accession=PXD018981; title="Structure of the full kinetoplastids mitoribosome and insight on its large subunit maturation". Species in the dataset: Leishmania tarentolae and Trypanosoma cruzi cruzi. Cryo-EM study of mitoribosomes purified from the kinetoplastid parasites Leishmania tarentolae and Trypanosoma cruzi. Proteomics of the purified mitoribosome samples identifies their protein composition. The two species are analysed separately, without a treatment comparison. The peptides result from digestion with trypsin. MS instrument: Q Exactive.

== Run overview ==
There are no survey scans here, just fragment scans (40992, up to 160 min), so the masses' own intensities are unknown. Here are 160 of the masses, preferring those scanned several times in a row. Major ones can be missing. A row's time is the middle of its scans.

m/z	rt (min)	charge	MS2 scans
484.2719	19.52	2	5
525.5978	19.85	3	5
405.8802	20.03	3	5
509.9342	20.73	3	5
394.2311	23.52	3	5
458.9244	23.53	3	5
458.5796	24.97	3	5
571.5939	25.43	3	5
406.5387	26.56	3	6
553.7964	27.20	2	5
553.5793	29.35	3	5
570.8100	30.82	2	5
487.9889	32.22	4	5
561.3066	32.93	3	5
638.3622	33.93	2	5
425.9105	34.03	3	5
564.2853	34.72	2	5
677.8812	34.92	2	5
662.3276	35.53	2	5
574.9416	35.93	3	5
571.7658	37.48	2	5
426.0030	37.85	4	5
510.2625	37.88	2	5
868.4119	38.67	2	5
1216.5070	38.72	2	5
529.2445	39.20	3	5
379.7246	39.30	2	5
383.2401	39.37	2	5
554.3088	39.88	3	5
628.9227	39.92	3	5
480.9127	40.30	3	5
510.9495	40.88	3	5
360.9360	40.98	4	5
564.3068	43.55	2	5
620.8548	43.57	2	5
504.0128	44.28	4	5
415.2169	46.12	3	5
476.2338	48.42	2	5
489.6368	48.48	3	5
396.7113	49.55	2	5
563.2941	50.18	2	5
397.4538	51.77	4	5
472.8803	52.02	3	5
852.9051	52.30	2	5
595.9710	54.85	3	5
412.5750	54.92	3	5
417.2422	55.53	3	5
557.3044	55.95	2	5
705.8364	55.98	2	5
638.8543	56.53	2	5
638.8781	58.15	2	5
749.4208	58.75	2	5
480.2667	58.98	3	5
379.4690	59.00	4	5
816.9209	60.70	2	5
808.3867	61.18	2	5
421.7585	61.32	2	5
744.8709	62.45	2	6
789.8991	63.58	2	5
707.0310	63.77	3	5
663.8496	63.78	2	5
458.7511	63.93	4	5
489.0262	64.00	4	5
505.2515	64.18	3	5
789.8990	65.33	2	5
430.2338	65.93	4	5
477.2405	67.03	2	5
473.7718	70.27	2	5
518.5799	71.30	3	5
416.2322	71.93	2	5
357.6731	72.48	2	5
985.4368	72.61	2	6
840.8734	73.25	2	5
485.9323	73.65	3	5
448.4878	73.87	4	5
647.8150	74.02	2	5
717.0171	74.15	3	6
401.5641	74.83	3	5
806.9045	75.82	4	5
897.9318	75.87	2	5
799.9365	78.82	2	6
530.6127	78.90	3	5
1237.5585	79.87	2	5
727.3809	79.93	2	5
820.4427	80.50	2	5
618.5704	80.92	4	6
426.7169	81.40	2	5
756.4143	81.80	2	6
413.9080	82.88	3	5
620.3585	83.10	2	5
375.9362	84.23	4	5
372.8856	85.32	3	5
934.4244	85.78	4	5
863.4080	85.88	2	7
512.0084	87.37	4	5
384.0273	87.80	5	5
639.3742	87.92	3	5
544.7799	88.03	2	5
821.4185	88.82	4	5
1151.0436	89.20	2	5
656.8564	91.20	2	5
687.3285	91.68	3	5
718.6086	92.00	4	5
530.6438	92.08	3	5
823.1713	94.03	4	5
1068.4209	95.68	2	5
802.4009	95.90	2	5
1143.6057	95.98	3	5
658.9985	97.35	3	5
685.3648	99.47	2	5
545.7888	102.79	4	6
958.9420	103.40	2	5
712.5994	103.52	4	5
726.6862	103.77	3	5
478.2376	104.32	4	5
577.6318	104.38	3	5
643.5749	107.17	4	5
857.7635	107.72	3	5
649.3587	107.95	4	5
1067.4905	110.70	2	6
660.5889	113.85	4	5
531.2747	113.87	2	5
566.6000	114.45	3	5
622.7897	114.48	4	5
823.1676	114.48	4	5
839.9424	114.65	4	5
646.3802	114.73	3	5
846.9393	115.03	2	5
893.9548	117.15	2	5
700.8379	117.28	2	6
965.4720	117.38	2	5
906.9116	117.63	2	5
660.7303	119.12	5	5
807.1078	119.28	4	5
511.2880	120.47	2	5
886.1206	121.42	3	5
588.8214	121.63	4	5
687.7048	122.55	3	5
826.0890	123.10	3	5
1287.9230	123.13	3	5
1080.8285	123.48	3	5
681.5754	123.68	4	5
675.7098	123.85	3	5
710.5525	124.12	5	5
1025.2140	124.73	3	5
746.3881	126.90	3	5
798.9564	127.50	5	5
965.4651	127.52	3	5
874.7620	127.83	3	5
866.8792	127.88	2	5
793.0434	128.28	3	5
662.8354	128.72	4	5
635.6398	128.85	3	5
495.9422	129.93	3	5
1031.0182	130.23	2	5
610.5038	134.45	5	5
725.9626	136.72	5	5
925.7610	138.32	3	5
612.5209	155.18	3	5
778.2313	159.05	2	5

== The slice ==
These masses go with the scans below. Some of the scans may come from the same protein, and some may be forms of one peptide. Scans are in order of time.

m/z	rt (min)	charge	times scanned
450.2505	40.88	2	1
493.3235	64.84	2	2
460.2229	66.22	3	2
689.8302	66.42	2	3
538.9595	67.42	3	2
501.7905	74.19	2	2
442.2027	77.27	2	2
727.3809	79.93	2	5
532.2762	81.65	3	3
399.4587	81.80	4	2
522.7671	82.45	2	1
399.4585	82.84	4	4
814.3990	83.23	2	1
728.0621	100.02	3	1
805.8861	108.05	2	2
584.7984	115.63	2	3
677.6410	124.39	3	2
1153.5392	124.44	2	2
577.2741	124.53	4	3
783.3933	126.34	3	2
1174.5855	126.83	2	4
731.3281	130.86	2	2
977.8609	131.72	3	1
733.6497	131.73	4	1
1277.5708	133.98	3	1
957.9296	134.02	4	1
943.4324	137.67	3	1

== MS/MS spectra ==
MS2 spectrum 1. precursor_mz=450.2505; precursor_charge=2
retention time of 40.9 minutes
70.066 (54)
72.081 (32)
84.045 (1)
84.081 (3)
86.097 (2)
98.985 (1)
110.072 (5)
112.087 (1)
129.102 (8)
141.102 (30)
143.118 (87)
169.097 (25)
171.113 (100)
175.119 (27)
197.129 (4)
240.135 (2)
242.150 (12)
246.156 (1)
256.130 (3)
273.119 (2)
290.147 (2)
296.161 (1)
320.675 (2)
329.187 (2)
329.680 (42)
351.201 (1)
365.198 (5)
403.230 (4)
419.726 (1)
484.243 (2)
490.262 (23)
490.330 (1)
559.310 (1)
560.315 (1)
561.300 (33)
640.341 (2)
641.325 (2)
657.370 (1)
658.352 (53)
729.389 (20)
Ions assigned: 70.066 (immonium P) | 72.081 (immonium V) | 86.097 (immonium L/I) | 112.087 (immonium R-NH3) | 141.102 (AP-CO internal) | 143.118 (a2) | 169.097 (AP internal) | 171.113 (b2) | 175.119 (y1) | 240.135 (APA internal) | 242.150 (b3) | 256.130 (PAS internal) | 273.119 (y2-NH3) | 290.147 (y2) | 320.675 (y6-H2O++) | 329.680 (y6++) | 365.198 (y7++) | 403.230 (y3) | 484.243 (PASID internal) | 490.262 (y4) | 561.300 (y5) | 640.341 (y6-H2O) | 641.325 (y6-NH3) | 658.352 (y6) | 729.389 (y7)
Peptide: AVAPASIDR (very strong, 99%)
Source protein: Small ribosomal subunit protein mS29 (LtaPh_1200400, A0A640KGW8)

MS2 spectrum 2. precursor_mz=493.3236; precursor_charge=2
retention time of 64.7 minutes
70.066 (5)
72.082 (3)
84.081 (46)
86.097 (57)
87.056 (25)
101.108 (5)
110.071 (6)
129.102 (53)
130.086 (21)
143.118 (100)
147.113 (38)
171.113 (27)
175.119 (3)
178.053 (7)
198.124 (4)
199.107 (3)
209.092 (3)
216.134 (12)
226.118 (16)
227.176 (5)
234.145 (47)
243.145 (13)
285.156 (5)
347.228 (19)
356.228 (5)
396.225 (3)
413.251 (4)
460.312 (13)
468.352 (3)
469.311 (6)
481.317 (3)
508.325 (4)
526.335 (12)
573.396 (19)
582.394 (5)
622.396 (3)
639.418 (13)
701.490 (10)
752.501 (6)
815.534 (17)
Ions assigned: 84.081 (immonium K-NH3) | 86.097 (immonium L/I) | 87.056 (immonium N) | 101.108 (immonium K) | 129.102 (y1-H2O) | 130.086 (y1-NH3) | 143.118 (a2) | 147.113 (y1) | 171.113 (b2) | 198.124 (b4-H2O++) | 216.134 (y2-H2O) | 227.176 (LI internal) | 234.145 (y2) | 243.145 (NK internal) | 285.156 (b3) | 347.228 (y3) | 356.228 (LNK internal) | 396.225 (b4-NH3) | 413.251 (b4) | 460.312 (y4) | 468.352 (KLIL internal) | 469.311 (LNKL internal) | 508.325 (b5-H2O) | 526.335 (b5) | 573.396 (y5) | 622.396 (b6-NH3) | 639.418 (b6) | 701.490 (y6) | 752.501 (b7) | 815.534 (y7)
Peptide: GLNKLILSK (very strong, 99%)
Source protein: Small ribosomal subunit protein mS29 (LtaPh_1200400, A0A640KGW8)

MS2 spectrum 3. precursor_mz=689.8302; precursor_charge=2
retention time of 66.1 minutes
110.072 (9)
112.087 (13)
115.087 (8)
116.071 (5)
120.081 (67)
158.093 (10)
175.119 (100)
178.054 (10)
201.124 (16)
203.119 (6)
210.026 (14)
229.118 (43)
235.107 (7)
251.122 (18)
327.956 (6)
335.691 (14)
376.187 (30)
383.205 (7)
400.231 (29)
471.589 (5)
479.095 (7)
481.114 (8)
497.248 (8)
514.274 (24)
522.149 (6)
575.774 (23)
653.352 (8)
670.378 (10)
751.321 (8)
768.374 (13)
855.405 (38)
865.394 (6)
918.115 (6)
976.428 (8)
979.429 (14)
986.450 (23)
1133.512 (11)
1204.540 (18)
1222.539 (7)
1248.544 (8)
Ions assigned: 112.087 (immonium R-NH3) | 120.081 (immonium F) | 158.093 (y1-NH3) | 175.119 (y1) | 201.124 (a2) | 229.118 (b2) | 335.691 (y5++) | 376.187 (b3) | 383.205 (y3-NH3) | 400.231 (y3) | 497.248 (y4-NH3) | 514.274 (y4) | 575.774 (y9++) | 653.352 (y5-NH3) | 670.378 (y5) | 768.374 (y6-NH3) | 855.405 (y7-NH3) | 865.394 (b7) | 979.429 (b8) | 986.450 (y8-NH3) | 1133.512 (y9-NH3) | 1204.540 (b10) | 1248.544 (y10-NH3)
Peptide: IDFMSDRNPQR (very strong, 99%)
Source protein: Small ribosomal subunit protein mS29 (LtaPh_1200400, A0A640KGW8)

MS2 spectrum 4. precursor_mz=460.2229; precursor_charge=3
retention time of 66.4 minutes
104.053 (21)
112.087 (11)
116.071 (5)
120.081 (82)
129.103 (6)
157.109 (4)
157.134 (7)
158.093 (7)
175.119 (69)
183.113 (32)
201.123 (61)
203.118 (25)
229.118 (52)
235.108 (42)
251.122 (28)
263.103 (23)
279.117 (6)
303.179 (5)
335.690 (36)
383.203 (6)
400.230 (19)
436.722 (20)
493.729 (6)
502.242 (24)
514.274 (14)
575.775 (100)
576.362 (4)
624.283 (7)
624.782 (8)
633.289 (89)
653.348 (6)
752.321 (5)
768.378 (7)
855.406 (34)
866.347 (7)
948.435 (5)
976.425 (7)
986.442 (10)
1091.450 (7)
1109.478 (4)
Same neutral mass as scan 3, at another charge and at about the same time. The peaks in common include scan 3's b2, y1, y3, y4, y5++ and y9++.
Ions assigned: 104.053 (immonium M) | 112.087 (immonium R-NH3) | 120.081 (immonium F) | 157.109 (y1-H2O) | 158.093 (y1-NH3) | 175.119 (y1) | 201.123 (a2) | 229.118 (b2) | 235.108 (DF-CO internal) | 251.122 (FM-CO internal) | 263.103 (DF internal) | 279.117 (FM internal) | 303.179 (y2) | 335.690 (y5++) | 383.203 (y3-NH3) | 400.230 (y3) | 436.722 (y7++) | 493.729 (y8-NH3++) | 502.242 (y8++) | 514.274 (y4) | 575.775 (y9++) | 624.283 (y10-H2O++) | 624.782 (y10-NH3++) | 633.289 (y10++) | 653.348 (y5-NH3) | 768.378 (y6-NH3) | 855.406 (y7-NH3) | 986.442 (y8-NH3)
Peptide: IDFMSDRNPQR (very strong, 99%)
Source protein: Small ribosomal subunit protein mS29 (LtaPh_1200400, A0A640KGW8)

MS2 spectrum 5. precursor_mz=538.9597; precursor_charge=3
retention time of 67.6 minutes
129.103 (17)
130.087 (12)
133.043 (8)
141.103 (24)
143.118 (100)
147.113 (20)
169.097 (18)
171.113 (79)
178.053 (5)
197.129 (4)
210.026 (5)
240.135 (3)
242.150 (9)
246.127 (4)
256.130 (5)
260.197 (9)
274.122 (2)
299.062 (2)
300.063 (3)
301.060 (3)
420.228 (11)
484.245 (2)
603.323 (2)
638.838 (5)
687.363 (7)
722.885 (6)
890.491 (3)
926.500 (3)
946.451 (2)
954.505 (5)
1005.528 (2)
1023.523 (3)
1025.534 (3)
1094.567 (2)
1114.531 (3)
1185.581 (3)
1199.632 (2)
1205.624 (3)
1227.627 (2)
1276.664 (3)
Compared with scan 1, the neutral mass is about 715.37 Da heavier. The peaks in common include scan 1's b2 and b3. Shifted by that mass, divided by the ion's charge: that scan's y1 to 890.491 (y7 here), y4 to 1205.624 (y10 here), y5 to 1276.664 (y11 here), y6++ to 687.363 (y12++ here), y7++ to 722.885 (y13++ here).
Ions assigned: 129.103 (y1-H2O) | 130.087 (y1-NH3) | 133.043 (immonium C(cam)) | 141.103 (AP-CO internal) | 143.118 (a2) | 147.113 (y1) | 169.097 (AP internal) | 171.113 (b2) | 240.135 (APA internal) | 242.150 (b3) | 246.127 (C[Carbamidomethyl]I-CO internal) | 256.130 (PAS internal) | 260.197 (y2) | 274.122 (C[Carbamidomethyl]I internal) | 420.228 (y3) | 603.323 (y10++) | 638.838 (y11++) | 687.363 (y12++) | 722.885 (y13++) | 890.491 (y7) | 1205.624 (y10) | 1276.664 (y11)
Peptide: AVAPASIDRQSVC[Carbamidomethyl]IK (very strong, 99%)
Source protein: Small ribosomal subunit protein mS29 (LtaPh_1200400, A0A640KGW8)

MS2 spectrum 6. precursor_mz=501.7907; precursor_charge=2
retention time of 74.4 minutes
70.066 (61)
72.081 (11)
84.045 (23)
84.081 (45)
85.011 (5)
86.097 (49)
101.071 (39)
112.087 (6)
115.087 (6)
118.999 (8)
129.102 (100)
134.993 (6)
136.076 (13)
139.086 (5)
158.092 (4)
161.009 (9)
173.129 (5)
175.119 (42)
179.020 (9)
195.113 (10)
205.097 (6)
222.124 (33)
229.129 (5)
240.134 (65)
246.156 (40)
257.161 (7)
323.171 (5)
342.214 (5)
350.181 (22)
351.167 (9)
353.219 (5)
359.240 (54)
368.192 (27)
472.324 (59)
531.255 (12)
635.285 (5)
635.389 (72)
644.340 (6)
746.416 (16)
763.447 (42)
Ions assigned: 84.045 (a1) | 84.081 (immonium K-NH3) | 86.097 (immonium L/I) | 101.071 (immonium Q) | 112.087 (immonium R-NH3) | 136.076 (immonium Y) | 158.092 (y1-NH3) | 175.119 (y1) | 222.124 (b2-H2O) | 229.129 (y2-NH3) | 240.134 (b2) | 246.156 (y2) | 257.161 (KQ internal) | 342.214 (y3-NH3) | 350.181 (b3-H2O) | 351.167 (b3-NH3) | 359.240 (y3) | 368.192 (b3) | 472.324 (y4) | 531.255 (b4) | 635.389 (y5) | 644.340 (b5) | 746.416 (y6-NH3) | 763.447 (y6)
Peptide: [Gln->pyro-Glu]-QKQYLLAR (very strong, 99%)
Source protein: Small ribosomal subunit protein mS29 (LtaPh_1200400, A0A640KGW8)

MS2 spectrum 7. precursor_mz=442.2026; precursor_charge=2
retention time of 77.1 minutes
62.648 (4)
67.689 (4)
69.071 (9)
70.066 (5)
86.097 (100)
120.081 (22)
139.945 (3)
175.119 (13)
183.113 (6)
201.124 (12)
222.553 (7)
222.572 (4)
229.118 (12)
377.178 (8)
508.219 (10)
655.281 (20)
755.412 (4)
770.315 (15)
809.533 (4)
Ions assigned: 86.097 (immonium L/I) | 120.081 (immonium F) | 175.119 (y1) | 201.124 (a2) | 229.118 (b2) | 377.178 (y3) | 508.219 (y4) | 655.281 (y5) | 770.315 (y6)
Peptide: IDFMSDR (very strong, 99%)
Source protein: Small ribosomal subunit protein mS29 (LtaPh_1200400, A0A640KGW8)

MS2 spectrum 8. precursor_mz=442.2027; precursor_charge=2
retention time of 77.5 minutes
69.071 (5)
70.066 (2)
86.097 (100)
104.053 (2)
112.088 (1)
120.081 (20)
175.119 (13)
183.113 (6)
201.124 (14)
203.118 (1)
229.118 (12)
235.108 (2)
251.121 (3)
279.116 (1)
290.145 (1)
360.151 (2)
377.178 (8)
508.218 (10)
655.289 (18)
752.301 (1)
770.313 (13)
Same precursor as scan 7 and at about the same time. Shared peaks include scan 7's b2, y1, y3, y4, y5 and y6.
Ions assigned: 86.097 (immonium L/I) | 104.053 (immonium M) | 112.088 (immonium R-NH3) | 120.081 (immonium F) | 175.119 (y1) | 201.124 (a2) | 229.118 (b2) | 251.121 (FM-CO internal) | 279.116 (FM internal) | 290.145 (y2) | 360.151 (y3-NH3) | 377.178 (y3) | 508.218 (y4) | 655.289 (y5) | 752.301 (y6-H2O) | 770.313 (y6)
Peptide: IDFMSDR (very strong, 99%)
Source protein: Small ribosomal subunit protein mS29 (LtaPh_1200400, A0A640KGW8)

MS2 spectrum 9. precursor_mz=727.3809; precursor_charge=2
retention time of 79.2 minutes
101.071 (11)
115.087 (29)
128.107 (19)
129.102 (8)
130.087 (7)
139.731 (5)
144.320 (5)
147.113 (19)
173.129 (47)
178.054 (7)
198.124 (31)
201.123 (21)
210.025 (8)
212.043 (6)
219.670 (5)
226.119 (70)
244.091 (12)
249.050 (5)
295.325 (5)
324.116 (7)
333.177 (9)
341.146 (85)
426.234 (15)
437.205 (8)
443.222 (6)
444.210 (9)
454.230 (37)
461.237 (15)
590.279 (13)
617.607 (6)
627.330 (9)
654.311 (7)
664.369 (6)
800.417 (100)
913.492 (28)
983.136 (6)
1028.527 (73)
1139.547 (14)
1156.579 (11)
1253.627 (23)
Ions assigned: 101.071 (immonium Q) | 129.102 (y1-H2O) | 130.087 (y1-NH3) | 147.113 (y1) | 173.129 (a2) | 198.124 (PQ-CO internal) | 201.123 (b2) | 226.119 (PQ internal) | 244.091 (QD internal) | 333.177 (y3) | 341.146 (PQD internal) | 426.234 (b4) | 443.222 (y4-H2O) | 444.210 (y4-NH3) | 454.230 (PQDL internal) | 461.237 (y4) | 590.279 (y5) | 627.330 (y11++) | 654.311 (PLEQGE internal) | 664.369 (PQDLPL internal) | 800.417 (y7) | 913.492 (y8) | 1028.527 (y9) | 1139.547 (y10-NH3) | 1156.579 (y10) | 1253.627 (y11)
Peptide: VTPQDLPLEQGEK (very strong, 99%)
Source protein: Small ribosomal subunit protein mS29 (LtaPh_1200400, A0A640KGW8)

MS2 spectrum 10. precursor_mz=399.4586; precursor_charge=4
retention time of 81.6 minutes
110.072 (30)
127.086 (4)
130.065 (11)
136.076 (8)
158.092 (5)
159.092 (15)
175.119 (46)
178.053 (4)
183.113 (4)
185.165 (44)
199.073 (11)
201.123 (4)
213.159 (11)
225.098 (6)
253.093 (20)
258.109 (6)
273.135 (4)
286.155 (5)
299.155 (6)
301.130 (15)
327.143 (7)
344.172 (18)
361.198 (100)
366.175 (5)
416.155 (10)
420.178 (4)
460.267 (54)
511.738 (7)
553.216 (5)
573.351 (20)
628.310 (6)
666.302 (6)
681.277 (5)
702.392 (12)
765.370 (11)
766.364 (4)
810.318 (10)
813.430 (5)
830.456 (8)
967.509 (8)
Ions assigned: 110.072 (immonium H) | 136.076 (immonium Y) | 158.092 (y1-NH3) | 159.092 (immonium W) | 175.119 (y1) | 185.165 (a2) | 213.159 (b2) | 225.098 (DH-CO internal) | 253.093 (DH internal) | 258.109 (QE internal) | 273.135 (HY-CO internal) | 286.155 (VW internal) | 301.130 (HY internal) | 344.172 (y2-NH3) | 361.198 (y2) | 366.175 (IDH internal) | 416.155 (DHY internal) | 460.267 (y3) | 511.738 (b8++) | 553.216 (DHYH internal) | 573.351 (y4) | 628.310 (b5) | 702.392 (y5) | 765.370 (b6) | 813.430 (y6-NH3) | 830.456 (y6) | 967.509 (y7)
Peptide: VIDHYHQELVWR (very strong, 99%)
Source protein: Small ribosomal subunit protein mS29 (LtaPh_1200400, A0A640KGW8)

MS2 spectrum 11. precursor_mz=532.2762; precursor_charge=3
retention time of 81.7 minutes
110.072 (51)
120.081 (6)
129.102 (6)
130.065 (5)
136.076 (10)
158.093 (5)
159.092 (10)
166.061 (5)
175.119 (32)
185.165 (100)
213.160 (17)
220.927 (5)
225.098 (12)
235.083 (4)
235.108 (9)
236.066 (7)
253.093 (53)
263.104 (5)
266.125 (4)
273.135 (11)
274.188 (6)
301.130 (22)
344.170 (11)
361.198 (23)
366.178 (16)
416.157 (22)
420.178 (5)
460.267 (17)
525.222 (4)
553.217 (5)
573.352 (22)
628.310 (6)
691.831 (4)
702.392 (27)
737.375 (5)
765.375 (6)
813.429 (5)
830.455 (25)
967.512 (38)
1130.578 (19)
The same neutral mass as scan 10, in a different charge state and at about the same time. Recurring here: scan 10's b6, y1, y2, y3, y4, y5, y6 and y7.
Ions assigned: 110.072 (immonium H) | 136.076 (immonium Y) | 158.093 (y1-NH3) | 159.092 (immonium W) | 175.119 (y1) | 185.165 (a2) | 213.160 (b2) | 225.098 (DH-CO internal) | 253.093 (DH internal) | 266.125 (HQ internal) | 273.135 (HY-CO internal) | 301.130 (HY internal) | 344.170 (y2-NH3) | 361.198 (y2) | 366.178 (IDH internal) | 416.157 (DHY internal) | 460.267 (y3) | 553.217 (DHYH internal) | 573.352 (y4) | 628.310 (b5) | 691.831 (y10++) | 702.392 (y5) | 737.375 (a6) | 765.375 (b6) | 813.429 (y6-NH3) | 830.455 (y6) | 967.512 (y7) | 1130.578 (y8)
Peptide: VIDHYHQELVWR (very strong, 99%)
Source protein: Small ribosomal subunit protein mS29 (LtaPh_1200400, A0A640KGW8)

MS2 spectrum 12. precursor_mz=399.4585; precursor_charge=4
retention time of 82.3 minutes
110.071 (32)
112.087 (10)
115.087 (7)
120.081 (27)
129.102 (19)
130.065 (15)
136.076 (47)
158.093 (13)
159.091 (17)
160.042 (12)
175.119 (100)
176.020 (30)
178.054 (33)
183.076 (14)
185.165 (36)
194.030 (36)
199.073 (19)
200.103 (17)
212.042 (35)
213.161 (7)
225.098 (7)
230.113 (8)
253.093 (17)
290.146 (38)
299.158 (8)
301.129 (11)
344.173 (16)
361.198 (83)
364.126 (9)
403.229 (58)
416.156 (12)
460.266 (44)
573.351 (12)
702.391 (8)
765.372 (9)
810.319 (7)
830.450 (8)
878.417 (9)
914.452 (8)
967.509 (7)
The same precursor as scan 10. The peaks in common include that scan's b6, y1, y2, y3, y4, y5, y6 and y7.
Ions assigned: 110.071 (immonium H) | 112.087 (immonium R-NH3) | 136.076 (immonium Y) | 158.093 (y1-NH3) | 159.091 (immonium W) | 175.119 (y1) | 185.165 (a2) | 213.161 (b2) | 225.098 (DH-CO internal) | 253.093 (DH internal) | 301.129 (HY internal) | 344.173 (y2-NH3) | 361.198 (y2) | 416.156 (DHY internal) | 460.266 (y3) | 573.351 (y4) | 702.391 (y5) | 765.372 (b6) | 830.450 (y6) | 967.509 (y7)
Peptide: VIDHYHQELVWR (very strong, 99%)
Source protein: Small ribosomal subunit protein mS29 (LtaPh_1200400, A0A640KGW8)

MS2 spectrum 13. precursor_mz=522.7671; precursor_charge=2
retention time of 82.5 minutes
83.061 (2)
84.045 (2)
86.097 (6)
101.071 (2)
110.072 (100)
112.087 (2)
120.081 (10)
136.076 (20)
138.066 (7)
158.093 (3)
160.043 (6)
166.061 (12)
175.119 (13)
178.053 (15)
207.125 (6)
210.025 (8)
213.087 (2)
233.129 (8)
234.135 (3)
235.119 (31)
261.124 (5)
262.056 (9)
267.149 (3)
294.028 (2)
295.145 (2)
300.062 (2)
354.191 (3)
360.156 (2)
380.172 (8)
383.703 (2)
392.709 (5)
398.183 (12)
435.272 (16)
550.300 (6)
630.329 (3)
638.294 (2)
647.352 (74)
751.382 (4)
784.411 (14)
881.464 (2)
Ions assigned: 86.097 (immonium L/I) | 110.072 (immonium H) | 112.087 (immonium R-NH3) | 120.081 (immonium F) | 136.076 (immonium Y) | 158.093 (y1-NH3) | 175.119 (y1) | 207.125 (PH-CO internal) | 213.087 (PD internal) | 233.129 (a2) | 235.119 (PH internal) | 261.124 (b2) | 360.156 (PDF internal) | 380.172 (b3-H2O) | 383.703 (y6-H2O++) | 392.709 (y6++) | 398.183 (b3) | 435.272 (y3) | 550.300 (y4) | 630.329 (y5-NH3) | 647.352 (y5) | 784.411 (y6) | 881.464 (y7)
Peptide: YPHPDFLR (very strong, 99%)
Source protein: Small ribosomal subunit protein mS29 (LtaPh_1200400, A0A640KGW8)

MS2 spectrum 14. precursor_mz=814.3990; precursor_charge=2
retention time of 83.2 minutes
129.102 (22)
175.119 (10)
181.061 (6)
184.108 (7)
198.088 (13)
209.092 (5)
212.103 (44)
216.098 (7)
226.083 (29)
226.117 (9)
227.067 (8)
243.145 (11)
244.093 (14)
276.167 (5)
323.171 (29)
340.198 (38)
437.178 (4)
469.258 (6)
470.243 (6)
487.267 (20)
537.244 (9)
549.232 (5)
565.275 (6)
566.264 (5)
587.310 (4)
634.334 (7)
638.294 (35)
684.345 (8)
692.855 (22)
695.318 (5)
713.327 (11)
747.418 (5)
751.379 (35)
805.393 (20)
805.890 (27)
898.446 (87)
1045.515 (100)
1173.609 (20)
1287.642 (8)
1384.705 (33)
Ions assigned: 175.119 (y1) | 184.108 (PN-CO internal) | 212.103 (PN internal) | 216.098 (a2) | 226.083 (b2-H2O) | 227.067 (b2-NH3) | 243.145 (NK internal) | 244.093 (b2) | 276.167 (y2) | 340.198 (PNK internal) | 437.178 (b4-H2O) | 487.267 (PNKF internal) | 537.244 (y4) | 565.275 (b5-H2O) | 566.264 (b5-NH3) | 587.310 (y9++) | 634.334 (PNKFF internal) | 638.294 (y5) | 684.345 (y11-NH3++) | 692.855 (y11++) | 713.327 (b6-NH3) | 747.418 (PNKFFI internal) | 751.379 (y6) | 805.393 (prec-H2O++) | 805.890 (prec-NH3++) | 898.446 (y7) | 1045.515 (y8) | 1173.609 (y9) | 1287.642 (y10) | 1384.705 (y11)
Peptide: QDPNKFFITC[Carbamidomethyl]TTR (very strong, 99%)
Source protein: Small ribosomal subunit protein mS29 (LtaPh_1200400, A0A640KGW8)

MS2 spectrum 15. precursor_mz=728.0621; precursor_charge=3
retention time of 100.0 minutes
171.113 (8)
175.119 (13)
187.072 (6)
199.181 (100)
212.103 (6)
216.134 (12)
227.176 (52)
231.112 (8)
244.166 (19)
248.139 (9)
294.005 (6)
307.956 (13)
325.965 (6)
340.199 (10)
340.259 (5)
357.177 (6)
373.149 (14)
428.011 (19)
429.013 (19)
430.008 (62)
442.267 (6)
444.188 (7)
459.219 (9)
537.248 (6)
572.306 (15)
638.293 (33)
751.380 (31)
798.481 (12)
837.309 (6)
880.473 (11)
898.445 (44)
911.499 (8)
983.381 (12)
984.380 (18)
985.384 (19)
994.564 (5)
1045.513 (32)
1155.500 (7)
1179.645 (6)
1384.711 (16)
Against scan 14, this peptide measures about 554.38 Da heavier. Shared peaks include scan 14's y1, y4, y5, y6, y7, y8 and y11. Shifted by that mass: that scan's b2 to 798.481 (b7 here).
Ions assigned: 175.119 (y1) | 199.181 (a2) | 212.103 (PN internal) | 216.134 (SK internal) | 227.176 (b2) | 340.199 (PNK internal) | 340.259 (b3) | 459.219 (SKQD internal) | 537.248 (y4) | 638.293 (y5) | 751.380 (y6) | 798.481 (b7) | 898.445 (y7) | 1045.513 (y8) | 1384.711 (y11)
Peptide: LILSKQDPNKFFITC[Carbamidomethyl]TTR (very strong, 99%)
Source protein: Small ribosomal subunit protein mS29 (LtaPh_1200400, A0A640KGW8)

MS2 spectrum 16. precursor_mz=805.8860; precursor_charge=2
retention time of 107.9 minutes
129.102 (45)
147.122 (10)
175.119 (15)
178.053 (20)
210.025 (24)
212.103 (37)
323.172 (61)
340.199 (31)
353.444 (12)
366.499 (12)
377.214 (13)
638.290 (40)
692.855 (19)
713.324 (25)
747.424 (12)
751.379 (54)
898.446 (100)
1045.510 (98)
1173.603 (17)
Against scan 14, the neutral mass is about 17.03 Da lighter. Shared peaks include scan 14's y1, y5, y6, y7, y8, y9 and y11++.
Ions assigned: 175.119 (y1) | 212.103 (PN internal) | 340.199 (PNK internal) | 377.214 (y3) | 638.290 (y5) | 692.855 (y11++) | 713.324 (b6) | 751.379 (y6) | 898.446 (y7) | 1045.510 (y8) | 1173.603 (y9)
Peptide: [Gln->pyro-Glu]-QDPNKFFITC[Carbamidomethyl]TTR (very strong, 99%)
Source protein: Small ribosomal subunit protein mS29 (LtaPh_1200400, A0A640KGW8)

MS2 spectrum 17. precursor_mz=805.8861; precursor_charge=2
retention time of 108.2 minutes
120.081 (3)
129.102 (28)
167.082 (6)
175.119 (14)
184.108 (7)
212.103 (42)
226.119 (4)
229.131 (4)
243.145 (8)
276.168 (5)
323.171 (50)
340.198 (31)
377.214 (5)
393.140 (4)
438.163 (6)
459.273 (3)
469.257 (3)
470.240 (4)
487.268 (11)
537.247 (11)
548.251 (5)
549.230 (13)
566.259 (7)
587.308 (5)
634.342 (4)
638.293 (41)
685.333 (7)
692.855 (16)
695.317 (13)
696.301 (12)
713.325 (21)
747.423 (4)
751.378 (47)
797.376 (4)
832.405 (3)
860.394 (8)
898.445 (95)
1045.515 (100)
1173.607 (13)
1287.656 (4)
Same precursor as scan 16 and at about the same time. Shared peaks include that scan's y1, y3, y5, y6, y7, y8, y9 and y11++.
Ions assigned: 120.081 (immonium F) | 175.119 (y1) | 184.108 (PN-CO internal) | 212.103 (PN internal) | 243.145 (NK internal) | 276.168 (y2) | 340.198 (PNK internal) | 377.214 (y3) | 438.163 (b4) | 487.268 (PNKF internal) | 537.247 (y4) | 548.251 (b5-H2O) | 549.230 (b5-NH3) | 566.259 (b5) | 587.308 (y9++) | 638.293 (y5) | 685.333 (a6) | 692.855 (y11++) | 695.317 (b6-H2O) | 696.301 (b6-NH3) | 713.325 (b6) | 747.423 (PNKFFI internal) | 751.378 (y6) | 797.376 (prec-NH3++) | 832.405 (a7) | 860.394 (b7) | 898.445 (y7) | 1045.515 (y8) | 1173.607 (y9) | 1287.656 (y10)
Peptide: [Gln->pyro-Glu]-QDPNKFFITC[Carbamidomethyl]TTR (very strong, 99%)
Source protein: Small ribosomal subunit protein mS29 (LtaPh_1200400, A0A640KGW8)

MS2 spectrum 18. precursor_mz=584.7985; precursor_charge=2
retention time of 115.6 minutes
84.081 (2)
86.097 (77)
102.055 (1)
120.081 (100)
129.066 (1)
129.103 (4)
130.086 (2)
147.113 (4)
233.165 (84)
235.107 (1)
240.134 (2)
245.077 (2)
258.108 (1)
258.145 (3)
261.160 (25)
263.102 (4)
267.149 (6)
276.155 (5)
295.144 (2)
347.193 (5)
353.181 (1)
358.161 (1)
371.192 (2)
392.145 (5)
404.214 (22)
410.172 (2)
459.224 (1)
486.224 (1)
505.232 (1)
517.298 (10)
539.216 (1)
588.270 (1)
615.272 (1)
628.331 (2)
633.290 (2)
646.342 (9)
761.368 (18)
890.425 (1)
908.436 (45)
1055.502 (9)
Ions assigned: 84.081 (immonium K-NH3) | 86.097 (immonium L/I) | 102.055 (immonium E) | 120.081 (immonium F) | 129.066 (GA internal) | 129.103 (y1-H2O) | 130.086 (y1-NH3) | 147.113 (y1) | 233.165 (a2) | 235.107 (FD-CO internal) | 245.077 (DE internal) | 258.108 (GAE internal) | 258.145 (y2-H2O) | 261.160 (b2) | 263.102 (FD internal) | 267.149 (FF-CO internal) | 276.155 (y2) | 295.144 (FF internal) | 347.193 (y3) | 358.161 (DEI internal) | 371.192 (EIGA internal) | 392.145 (FDE internal) | 404.214 (y4) | 410.172 (FFD internal) | 505.232 (FDEI internal) | 517.298 (y5) | 539.216 (FFDE internal) | 628.331 (y6-H2O) | 646.342 (y6) | 761.368 (y7) | 890.425 (y8-H2O) | 908.436 (y8) | 1055.502 (y9)
Peptide: LFFDEIGAEK (very strong, 99%)
Source protein: Small ribosomal subunit protein mS29 (LtaPh_1200400, A0A640KGW8)

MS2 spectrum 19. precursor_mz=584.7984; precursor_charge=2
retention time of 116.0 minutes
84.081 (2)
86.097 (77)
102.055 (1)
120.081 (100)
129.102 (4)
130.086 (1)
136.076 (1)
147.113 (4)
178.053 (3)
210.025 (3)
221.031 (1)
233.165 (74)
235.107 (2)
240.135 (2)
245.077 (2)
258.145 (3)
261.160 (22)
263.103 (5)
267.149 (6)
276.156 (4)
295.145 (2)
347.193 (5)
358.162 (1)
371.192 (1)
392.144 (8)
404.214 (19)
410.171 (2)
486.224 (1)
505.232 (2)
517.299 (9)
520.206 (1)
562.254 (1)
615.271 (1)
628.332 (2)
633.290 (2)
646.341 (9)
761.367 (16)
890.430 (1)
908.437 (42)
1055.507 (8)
Same precursor as scan 18 and at about the same time. Shared peaks include that scan's y2, y3, y4, y5, y6, y7, y8 and y9.
Ions assigned: 84.081 (immonium K-NH3) | 86.097 (immonium L/I) | 102.055 (immonium E) | 120.081 (immonium F) | 129.102 (y1-H2O) | 130.086 (y1-NH3) | 147.113 (y1) | 233.165 (a2) | 235.107 (FD-CO internal) | 245.077 (DE internal) | 258.145 (y2-H2O) | 261.160 (b2) | 263.103 (FD internal) | 267.149 (FF-CO internal) | 276.156 (y2) | 295.145 (FF internal) | 347.193 (y3) | 358.162 (DEI internal) | 371.192 (EIGA internal) | 392.144 (FDE internal) | 404.214 (y4) | 410.171 (FFD internal) | 505.232 (FDEI internal) | 517.299 (y5) | 628.332 (y6-H2O) | 646.341 (y6) | 761.367 (y7) | 890.430 (y8-H2O) | 908.437 (y8) | 1055.507 (y9)
Peptide: LFFDEIGAEK (very strong, 99%)
Source protein: Small ribosomal subunit protein mS29 (LtaPh_1200400, A0A640KGW8)

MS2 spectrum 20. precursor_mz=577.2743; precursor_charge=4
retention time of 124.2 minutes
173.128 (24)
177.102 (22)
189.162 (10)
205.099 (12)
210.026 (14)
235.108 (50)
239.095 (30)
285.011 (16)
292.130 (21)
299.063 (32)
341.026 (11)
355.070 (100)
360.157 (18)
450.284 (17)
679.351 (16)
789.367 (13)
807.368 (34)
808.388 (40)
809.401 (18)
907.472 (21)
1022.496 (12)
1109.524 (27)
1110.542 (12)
Ions assigned: 177.102 (GF-CO internal) | 205.099 (GF internal) | 235.108 (a2) | 292.130 (SGF internal) | 360.157 (PFD internal) | 450.284 (y3) | 679.351 (y5) | 789.367 (b7-H2O) | 807.368 (b7) | 808.388 (y6) | 907.472 (y7) | 1022.496 (y8) | 1109.524 (y9)
Peptide: DFKPFDGVSGFSDVENDRFK (strong, 90%)
Source protein: Small ribosomal subunit protein mS29 (LtaPh_1200400, A0A640KGW8)

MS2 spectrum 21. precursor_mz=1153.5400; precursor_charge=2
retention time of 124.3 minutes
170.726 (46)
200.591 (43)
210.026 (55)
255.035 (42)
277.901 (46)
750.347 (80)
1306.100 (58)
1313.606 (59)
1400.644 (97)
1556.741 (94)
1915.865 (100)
Ions assigned: 750.347 (b6) | 1313.606 (y11) | 1400.644 (y12) | 1556.741 (y14) | 1915.865 (y17)
Peptide: DFKPFDGVSGFSDVENDRFK (weak, 60%)
Source protein: Small ribosomal subunit protein mS29 (LtaPh_1200400, A0A640KGW8), if the peptide is right

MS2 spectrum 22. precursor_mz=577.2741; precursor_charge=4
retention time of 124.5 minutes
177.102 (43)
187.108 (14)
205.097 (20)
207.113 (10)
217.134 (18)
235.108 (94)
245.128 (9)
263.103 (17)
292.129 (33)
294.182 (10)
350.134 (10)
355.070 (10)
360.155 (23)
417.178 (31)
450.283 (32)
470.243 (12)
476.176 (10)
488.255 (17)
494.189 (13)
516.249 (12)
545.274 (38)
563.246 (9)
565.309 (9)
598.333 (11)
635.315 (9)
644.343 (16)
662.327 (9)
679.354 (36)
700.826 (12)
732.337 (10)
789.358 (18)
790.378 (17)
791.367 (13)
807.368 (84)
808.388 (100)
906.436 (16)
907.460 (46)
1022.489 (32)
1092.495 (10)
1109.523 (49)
The same precursor as scan 20 and at about the same time. The peaks in common include that scan's b7, y3, y5, y6, y7, y8 and y9.
Ions assigned: 177.102 (GF-CO internal) | 187.108 (VS internal) | 205.097 (GF internal) | 217.134 (y3-NH3++) | 235.108 (a2) | 245.128 (PF internal) | 263.103 (b2) | 292.129 (SGF internal) | 294.182 (y2) | 350.134 (FSD internal) | 360.155 (PFD internal) | 417.178 (PFDG internal) | 450.283 (y3) | 470.243 (b4-H2O) | 488.255 (b4) | 516.249 (PFDGV internal) | 565.309 (y4) | 635.315 (b5) | 662.327 (y5-NH3) | 679.354 (y5) | 700.826 (y12++) | 732.337 (b6-H2O) | 789.358 (b7-H2O) | 790.378 (y6-H2O) | 791.367 (y6-NH3) | 807.368 (b7) | 808.388 (y6) | 906.436 (b8) | 907.460 (y7) | 1022.489 (y8) | 1092.495 (y9-NH3) | 1109.523 (y9)
Peptide: DFKPFDGVSGFSDVENDRFK (very strong, 99%)
Source protein: Small ribosomal subunit protein mS29 (LtaPh_1200400, A0A640KGW8)

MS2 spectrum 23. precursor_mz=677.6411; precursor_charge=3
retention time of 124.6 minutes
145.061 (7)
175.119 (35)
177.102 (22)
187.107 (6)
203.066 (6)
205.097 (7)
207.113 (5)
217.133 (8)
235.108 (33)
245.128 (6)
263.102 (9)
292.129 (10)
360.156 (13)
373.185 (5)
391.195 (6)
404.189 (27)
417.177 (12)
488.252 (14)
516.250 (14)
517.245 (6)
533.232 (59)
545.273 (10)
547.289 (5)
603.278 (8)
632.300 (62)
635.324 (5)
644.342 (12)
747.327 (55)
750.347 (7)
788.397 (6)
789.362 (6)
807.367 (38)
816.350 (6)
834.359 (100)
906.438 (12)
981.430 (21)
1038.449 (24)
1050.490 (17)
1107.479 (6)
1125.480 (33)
Relative to scan 22, this peptide measures about 275.17 Da lighter. Recurring here: scan 22's b2, b4, b5, b7 and b8. Moved by the same mass: scan 22's y3 to 175.119 (y1 here), y5 to 404.189 (y3 here), y6 to 533.232 (y4 here), y7 to 632.300 (y5 here), y8 to 747.327 (y6 here).
Ions assigned: 145.061 (SG internal) | 175.119 (y1) | 177.102 (GF-CO internal) | 187.107 (VS internal) | 203.066 (SD internal) | 205.097 (GF internal) | 217.133 (PF-CO internal) | 235.108 (a2) | 245.128 (PF internal) | 263.102 (b2) | 292.129 (SGF internal) | 360.156 (PFD internal) | 373.185 (b3-H2O) | 391.195 (b3) | 404.189 (y3) | 417.177 (PFDG internal) | 488.252 (b4) | 533.232 (y4) | 603.278 (PFDGVS internal) | 632.300 (y5) | 635.324 (b5) | 747.327 (y6) | 750.347 (b6) | 789.362 (b7-H2O) | 807.367 (b7) | 816.350 (y7-H2O) | 834.359 (y7) | 906.438 (b8) | 981.430 (y8) | 1038.449 (y9) | 1050.490 (b10) | 1107.479 (y10-H2O) | 1125.480 (y10)
Peptide: DFKPFDGVSGFSDVENDR (very strong, 99%)
Source protein: Small ribosomal subunit protein mS29 (LtaPh_1200400, A0A640KGW8)

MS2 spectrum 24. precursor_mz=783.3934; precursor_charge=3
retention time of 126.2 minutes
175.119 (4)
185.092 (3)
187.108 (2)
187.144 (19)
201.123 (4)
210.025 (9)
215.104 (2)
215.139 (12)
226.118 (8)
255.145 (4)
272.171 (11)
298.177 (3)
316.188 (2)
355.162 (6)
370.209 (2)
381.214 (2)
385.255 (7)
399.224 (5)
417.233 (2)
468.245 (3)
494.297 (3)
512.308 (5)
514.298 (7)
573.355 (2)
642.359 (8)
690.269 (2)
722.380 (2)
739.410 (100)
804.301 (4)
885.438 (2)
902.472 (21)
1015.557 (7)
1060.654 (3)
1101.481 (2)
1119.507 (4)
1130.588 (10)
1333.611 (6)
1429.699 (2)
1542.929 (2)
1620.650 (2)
Ions assigned: 175.119 (y1) | 187.108 (DV-CO internal) | 187.144 (a2) | 215.104 (DV internal) | 215.139 (b2) | 226.118 (PQ internal) | 255.145 (y2-NH3) | 272.171 (y2) | 298.177 (b3-H2O) | 316.188 (b3) | 355.162 (PQE internal) | 370.209 (y6++) | 385.255 (y3) | 399.224 (b4-H2O) | 417.233 (b4) | 468.245 (PQEL internal) | 512.308 (b5-H2O) | 514.298 (y4) | 642.359 (y5) | 722.380 (y6-NH3) | 739.410 (y6) | 885.438 (b9-H2O) | 902.472 (y7) | 1015.557 (y8) | 1119.507 (b11) | 1130.588 (y9) | 1333.611 (b13)
Peptide: TLTTLNDGSTDVDLYPQELPR (very strong, 99%)
Source protein: Small ribosomal subunit protein mS29 (LtaPh_1200400, A0A640KGW8)

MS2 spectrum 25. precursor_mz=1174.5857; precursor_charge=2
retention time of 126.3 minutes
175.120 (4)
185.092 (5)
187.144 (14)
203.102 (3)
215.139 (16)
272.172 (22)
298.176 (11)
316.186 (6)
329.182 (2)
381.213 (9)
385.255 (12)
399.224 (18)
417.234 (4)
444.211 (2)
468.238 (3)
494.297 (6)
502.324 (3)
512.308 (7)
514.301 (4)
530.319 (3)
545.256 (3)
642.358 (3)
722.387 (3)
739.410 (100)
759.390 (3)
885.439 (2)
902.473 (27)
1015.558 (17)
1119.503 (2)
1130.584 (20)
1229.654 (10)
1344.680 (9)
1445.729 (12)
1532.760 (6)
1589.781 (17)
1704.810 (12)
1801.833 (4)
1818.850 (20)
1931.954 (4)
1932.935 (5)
Same neutral mass as scan 24, in a different charge state and at about the same time. Recurring here: that scan's y2, y3, y4, y5, y6, y7, y8 and y9.
Ions assigned: 175.120 (y1) | 185.092 (TT-H2O internal) | 187.144 (a2) | 203.102 (TT internal) | 215.139 (b2) | 272.172 (y2) | 298.176 (b3-H2O) | 316.186 (b3) | 329.182 (TLN internal) | 385.255 (y3) | 399.224 (b4-H2O) | 417.234 (b4) | 444.211 (TLND internal) | 502.324 (a5) | 512.308 (b5-H2O) | 514.301 (y4) | 530.319 (b5) | 642.358 (y5) | 722.387 (y6-NH3) | 739.410 (y6) | 759.390 (b7) | 885.439 (b9-H2O) | 902.473 (y7) | 1015.558 (y8) | 1130.584 (y9) | 1229.654 (y10) | 1344.680 (y11) | 1445.729 (y12) | 1532.760 (y13) | 1589.781 (y14) | 1704.810 (y15) | 1801.833 (y16-NH3) | 1818.850 (y16)
Peptide: TLTTLNDGSTDVDLYPQELPR (very strong, 99%)
Source protein: Small ribosomal subunit protein mS29 (LtaPh_1200400, A0A640KGW8)

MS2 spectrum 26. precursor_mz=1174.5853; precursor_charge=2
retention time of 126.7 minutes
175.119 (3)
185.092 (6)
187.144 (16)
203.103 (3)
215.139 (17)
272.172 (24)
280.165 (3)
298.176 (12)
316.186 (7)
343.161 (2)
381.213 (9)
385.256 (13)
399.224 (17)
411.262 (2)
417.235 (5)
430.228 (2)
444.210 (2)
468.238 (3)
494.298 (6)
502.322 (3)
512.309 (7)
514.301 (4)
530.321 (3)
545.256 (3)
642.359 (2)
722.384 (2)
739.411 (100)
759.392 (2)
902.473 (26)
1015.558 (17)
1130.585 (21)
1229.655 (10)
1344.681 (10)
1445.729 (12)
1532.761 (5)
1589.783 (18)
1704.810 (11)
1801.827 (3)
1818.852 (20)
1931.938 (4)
The same precursor as scan 25 and at about the same time. The peaks in common include that scan's y9, y10, y11, y12, y13, y14, y15 and y16.
Ions assigned: 175.119 (y1) | 185.092 (TT-H2O internal) | 187.144 (a2) | 203.103 (TT internal) | 215.139 (b2) | 272.172 (y2) | 298.176 (b3-H2O) | 316.186 (b3) | 343.161 (LND internal) | 385.256 (y3) | 399.224 (b4-H2O) | 417.235 (b4) | 430.228 (TTLN internal) | 444.210 (TLND internal) | 502.322 (a5) | 512.309 (b5-H2O) | 514.301 (y4) | 530.321 (b5) | 642.359 (y5) | 722.384 (y6-NH3) | 739.411 (y6) | 759.392 (b7) | 902.473 (y7) | 1015.558 (y8) | 1130.585 (y9) | 1229.655 (y10) | 1344.681 (y11) | 1445.729 (y12) | 1532.761 (y13) | 1589.783 (y14) | 1704.810 (y15) | 1801.827 (y16-NH3) | 1818.852 (y16) | 1931.938 (y17)
Peptide: TLTTLNDGSTDVDLYPQELPR (very strong, 99%)
Source protein: Small ribosomal subunit protein mS29 (LtaPh_1200400, A0A640KGW8)

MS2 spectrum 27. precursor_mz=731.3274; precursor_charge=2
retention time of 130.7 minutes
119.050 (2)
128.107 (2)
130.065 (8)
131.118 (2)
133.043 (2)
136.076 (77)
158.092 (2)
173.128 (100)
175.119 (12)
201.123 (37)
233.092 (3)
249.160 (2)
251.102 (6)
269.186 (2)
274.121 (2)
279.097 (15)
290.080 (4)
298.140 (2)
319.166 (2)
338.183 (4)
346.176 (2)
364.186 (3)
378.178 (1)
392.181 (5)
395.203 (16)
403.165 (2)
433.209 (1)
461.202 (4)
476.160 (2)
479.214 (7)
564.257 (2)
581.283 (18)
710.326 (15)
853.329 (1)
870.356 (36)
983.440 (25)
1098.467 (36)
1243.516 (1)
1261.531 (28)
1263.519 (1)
Ions assigned: 133.043 (immonium C(cam)) | 136.076 (immonium Y) | 158.092 (y1-NH3) | 173.128 (a2) | 175.119 (y1) | 201.123 (b2) | 251.102 (YD-CO internal) | 274.121 (LC[Carbamidomethyl] internal) | 279.097 (YD internal) | 290.080 (C[Carbamidomethyl]E internal) | 338.183 (y2) | 346.176 (b3-H2O) | 364.186 (b3) | 378.178 (y3-NH3) | 392.181 (LYD internal) | 395.203 (y3) | 403.165 (LC[Carbamidomethyl]E internal) | 461.202 (b4-H2O) | 476.160 (C[Carbamidomethyl]EW internal) | 479.214 (b4) | 564.257 (y4-NH3) | 581.283 (y4) | 710.326 (y5) | 853.329 (y6-NH3) | 870.356 (y6) | 983.440 (y7) | 1098.467 (y8) | 1243.516 (y9-H2O) | 1261.531 (y9)
Peptide: SLYDLC[Carbamidomethyl]EWGYR (very strong, 99%)
Source protein: Small ribosomal subunit protein mS29 (LtaPh_1200400, A0A640KGW8)

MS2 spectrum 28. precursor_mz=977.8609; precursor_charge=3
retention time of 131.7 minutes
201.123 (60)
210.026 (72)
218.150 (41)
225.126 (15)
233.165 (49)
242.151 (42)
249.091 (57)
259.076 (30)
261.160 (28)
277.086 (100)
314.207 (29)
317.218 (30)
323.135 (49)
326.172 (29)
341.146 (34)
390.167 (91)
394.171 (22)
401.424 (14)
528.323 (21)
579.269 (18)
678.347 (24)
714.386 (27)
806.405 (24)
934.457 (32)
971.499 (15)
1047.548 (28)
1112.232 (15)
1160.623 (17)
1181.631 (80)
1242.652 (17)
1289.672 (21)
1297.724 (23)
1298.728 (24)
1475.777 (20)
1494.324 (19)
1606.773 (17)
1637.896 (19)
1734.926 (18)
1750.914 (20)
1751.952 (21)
Ions assigned: 201.123 (b2) | 314.207 (b3) | 326.172 (DLP internal) | 341.146 (PQD internal) | 528.323 (y4) | 714.386 (y6) | 971.499 (y8) | 1181.631 (y10) | 1297.724 (b11) | 1298.728 (b11 isotope)
Peptide: SLLQAWELRVTPQDLPLEQGEKQPR (strong, 90%)
Source protein: Small ribosomal subunit protein mS29 (LtaPh_1200400, A0A640KGW8)

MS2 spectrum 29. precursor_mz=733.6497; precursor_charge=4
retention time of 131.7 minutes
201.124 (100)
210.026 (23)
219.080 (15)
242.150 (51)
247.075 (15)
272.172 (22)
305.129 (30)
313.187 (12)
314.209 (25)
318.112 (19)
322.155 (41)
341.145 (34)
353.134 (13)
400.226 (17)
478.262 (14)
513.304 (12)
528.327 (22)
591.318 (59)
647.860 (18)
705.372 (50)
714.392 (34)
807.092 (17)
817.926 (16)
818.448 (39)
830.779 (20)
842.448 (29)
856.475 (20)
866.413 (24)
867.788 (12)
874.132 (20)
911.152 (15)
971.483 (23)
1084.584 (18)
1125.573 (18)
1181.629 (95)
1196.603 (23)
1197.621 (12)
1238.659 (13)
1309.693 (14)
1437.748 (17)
Same neutral mass as scan 28, in a different charge state and at about the same time. Shared peaks include that scan's b2, b3, y4, y6, y8 and y10.
Ions assigned: 201.124 (b2) | 242.150 (LQ internal) | 272.172 (y2) | 313.187 (LQA internal) | 314.209 (b3) | 341.145 (PQD internal) | 400.226 (y3) | 513.304 (b5) | 528.327 (y4) | 591.318 (y10++) | 647.860 (y11++) | 705.372 (y12++) | 714.392 (y6) | 807.092 (y20+++) | 817.926 (y14++) | 830.779 (y21+++) | 842.448 (y7) | 911.152 (y23+++) | 971.483 (y8) | 1084.584 (y9) | 1181.629 (y10) | 1309.693 (y22++)
Peptide: SLLQAWELRVTPQDLPLEQGEKQPR (very strong, 99%)
Source protein: Small ribosomal subunit protein mS29 (LtaPh_1200400, A0A640KGW8)

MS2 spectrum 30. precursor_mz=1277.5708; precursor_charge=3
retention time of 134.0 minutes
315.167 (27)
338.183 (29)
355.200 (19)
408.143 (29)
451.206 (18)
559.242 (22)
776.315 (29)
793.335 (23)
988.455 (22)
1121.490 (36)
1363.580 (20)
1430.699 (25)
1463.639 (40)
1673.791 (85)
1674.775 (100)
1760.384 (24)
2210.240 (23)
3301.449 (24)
Ions assigned: 315.167 (b3) | 338.183 (y2) | 355.200 (PEK internal) | 408.143 (DEY internal) | 559.242 (b5) | 776.315 (b7-NH3) | 793.335 (b7) | 1121.490 (y8) | 1463.639 (y11) | 1673.791 (y13)
Peptide: NSLDEYAPYDPEKDSFFHPIQVDNFTEYEYR picked at isotope +2 (weak, 60%)
Source protein: Small ribosomal subunit protein mS29 (LtaPh_1200400, A0A640KGW8), if the peptide is right

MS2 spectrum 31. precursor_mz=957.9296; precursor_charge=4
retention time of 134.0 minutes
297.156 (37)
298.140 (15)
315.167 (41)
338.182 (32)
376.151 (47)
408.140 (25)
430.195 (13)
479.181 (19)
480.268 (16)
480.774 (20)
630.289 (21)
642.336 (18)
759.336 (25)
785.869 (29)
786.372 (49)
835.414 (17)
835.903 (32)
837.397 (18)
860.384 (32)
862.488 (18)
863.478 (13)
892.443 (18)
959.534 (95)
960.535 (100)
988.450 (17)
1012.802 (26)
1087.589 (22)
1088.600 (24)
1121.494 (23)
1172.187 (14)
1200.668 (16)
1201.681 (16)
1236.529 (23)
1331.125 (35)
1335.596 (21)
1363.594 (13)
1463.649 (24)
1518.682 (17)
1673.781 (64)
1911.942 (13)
Ions assigned: 297.156 (b3-H2O) | 298.140 (b3-NH3) | 315.167 (b3) | 338.182 (y2) | 376.151 (PYD internal) | 408.140 (DEY internal) | 430.195 (b4) | 479.181 (DEYA internal) | 630.289 (y4) | 759.336 (y5) | 837.397 (y13++) | 860.384 (y6) | 1012.802 (y24+++) | 1121.494 (y8) | 1172.187 (y28+++) | 1236.529 (y9) | 1331.125 (y21++) | 1335.596 (y10) | 1463.649 (y11) | 1518.682 (y24++) | 1673.781 (y13)
Peptide: NSLDEYAPYDPEKDSFFHPIQVDNFTEYEYR (strong, 90%)
Source protein: Small ribosomal subunit protein mS29 (LtaPh_1200400, A0A640KGW8)

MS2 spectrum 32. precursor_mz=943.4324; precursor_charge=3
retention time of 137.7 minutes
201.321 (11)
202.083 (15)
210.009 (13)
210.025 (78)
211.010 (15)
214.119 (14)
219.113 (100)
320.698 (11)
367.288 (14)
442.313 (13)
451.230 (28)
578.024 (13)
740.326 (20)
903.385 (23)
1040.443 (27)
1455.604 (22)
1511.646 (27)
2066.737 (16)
Ions assigned: 219.113 (b2) | 451.230 (y3) | 740.326 (y6) | 903.385 (y7) | 1040.443 (y8) | 1511.646 (y12)
Peptide: FAIN[Deamidated]SGELAGLGWGPMWHYSSDFER (strong, 85%); else FAINSGELAGLGWGPMWHYSSDFER picked at isotope +1 (very weak, 5%)
Either deamidation, or the instrument picked a heavier isotope.
Source protein: Small ribosomal subunit protein mS29 (LtaPh_1200400, A0A640KGW8)

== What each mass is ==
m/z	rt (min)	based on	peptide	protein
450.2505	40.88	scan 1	AVAPASIDR	Small ribosomal subunit protein mS29 (A0A640KGW8)
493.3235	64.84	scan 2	GLNKLILSK	Small ribosomal subunit protein mS29 (A0A640KGW8)
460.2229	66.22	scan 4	IDFMSDRNPQR	Small ribosomal subunit protein mS29 (A0A640KGW8)
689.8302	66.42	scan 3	IDFMSDRNPQR	Small ribosomal subunit protein mS29 (A0A640KGW8)
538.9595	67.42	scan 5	AVAPASIDRQSVC[Carbamidomethyl]IK	Small ribosomal subunit protein mS29 (A0A640KGW8)
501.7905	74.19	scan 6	[Gln->pyro-Glu]-QKQYLLAR	Small ribosomal subunit protein mS29 (A0A640KGW8)
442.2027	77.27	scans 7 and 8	IDFMSDR	Small ribosomal subunit protein mS29 (A0A640KGW8)
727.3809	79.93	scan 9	VTPQDLPLEQGEK	Small ribosomal subunit protein mS29 (A0A640KGW8)
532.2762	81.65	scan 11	VIDHYHQELVWR	Small ribosomal subunit protein mS29 (A0A640KGW8)
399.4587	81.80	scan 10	VIDHYHQELVWR	Small ribosomal subunit protein mS29 (A0A640KGW8)
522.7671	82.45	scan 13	YPHPDFLR	Small ribosomal subunit protein mS29 (A0A640KGW8)
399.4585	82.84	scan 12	VIDHYHQELVWR	Small ribosomal subunit protein mS29 (A0A640KGW8)
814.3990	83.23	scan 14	QDPNKFFITC[Carbamidomethyl]TTR	Small ribosomal subunit protein mS29 (A0A640KGW8)
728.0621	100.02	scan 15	LILSKQDPNKFFITC[Carbamidomethyl]TTR	Small ribosomal subunit protein mS29 (A0A640KGW8)
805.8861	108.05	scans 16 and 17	[Gln->pyro-Glu]-QDPNKFFITC[Carbamidomethyl]TTR	Small ribosomal subunit protein mS29 (A0A640KGW8)
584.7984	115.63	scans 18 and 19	LFFDEIGAEK	Small ribosomal subunit protein mS29 (A0A640KGW8)
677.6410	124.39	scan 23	DFKPFDGVSGFSDVENDR	Small ribosomal subunit protein mS29 (A0A640KGW8)
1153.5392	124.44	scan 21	DFKPFDGVSGFSDVENDRFK (uncertain)	Small ribosomal subunit protein mS29 (A0A640KGW8), if the peptide is right
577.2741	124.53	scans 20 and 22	DFKPFDGVSGFSDVENDRFK	Small ribosomal subunit protein mS29 (A0A640KGW8)
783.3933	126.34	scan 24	TLTTLNDGSTDVDLYPQELPR	Small ribosomal subunit protein mS29 (A0A640KGW8)
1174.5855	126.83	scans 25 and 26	TLTTLNDGSTDVDLYPQELPR	Small ribosomal subunit protein mS29 (A0A640KGW8)
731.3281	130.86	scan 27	SLYDLC[Carbamidomethyl]EWGYR	Small ribosomal subunit protein mS29 (A0A640KGW8)
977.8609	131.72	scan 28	SLLQAWELRVTPQDLPLEQGEKQPR	Small ribosomal subunit protein mS29 (A0A640KGW8)
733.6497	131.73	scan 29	SLLQAWELRVTPQDLPLEQGEKQPR	Small ribosomal subunit protein mS29 (A0A640KGW8)
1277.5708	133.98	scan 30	NSLDEYAPYDPEKDSFFHPIQVDNFTEYEYR picked at isotope +2 (uncertain)	Small ribosomal subunit protein mS29 (A0A640KGW8), if the peptide is right
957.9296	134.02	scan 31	NSLDEYAPYDPEKDSFFHPIQVDNFTEYEYR	Small ribosomal subunit protein mS29 (A0A640KGW8)
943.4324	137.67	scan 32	FAIN[Deamidated]SGELAGLGWGPMWHYSSDFER	Small ribosomal subunit protein mS29 (A0A640KGW8)

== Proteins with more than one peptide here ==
- Scans 1, 2, 3, 4, 5, 6, 7, 8, 9, 10, 11, 12, 13, 14, 15, 16, 17, 18, 19, 20, 22, 23, 24, 25, 26, 27, 28, 29, 31 and 32: 19 peptides of Small ribosomal subunit protein mS29 (LtaPh_1200400, A0A640KGW8). These scans cover residues 219-279, 301-329, 340-412, 417-441, 446-468 and 476-483 of its 500 residues. Scans 21 and 30 may belong here too.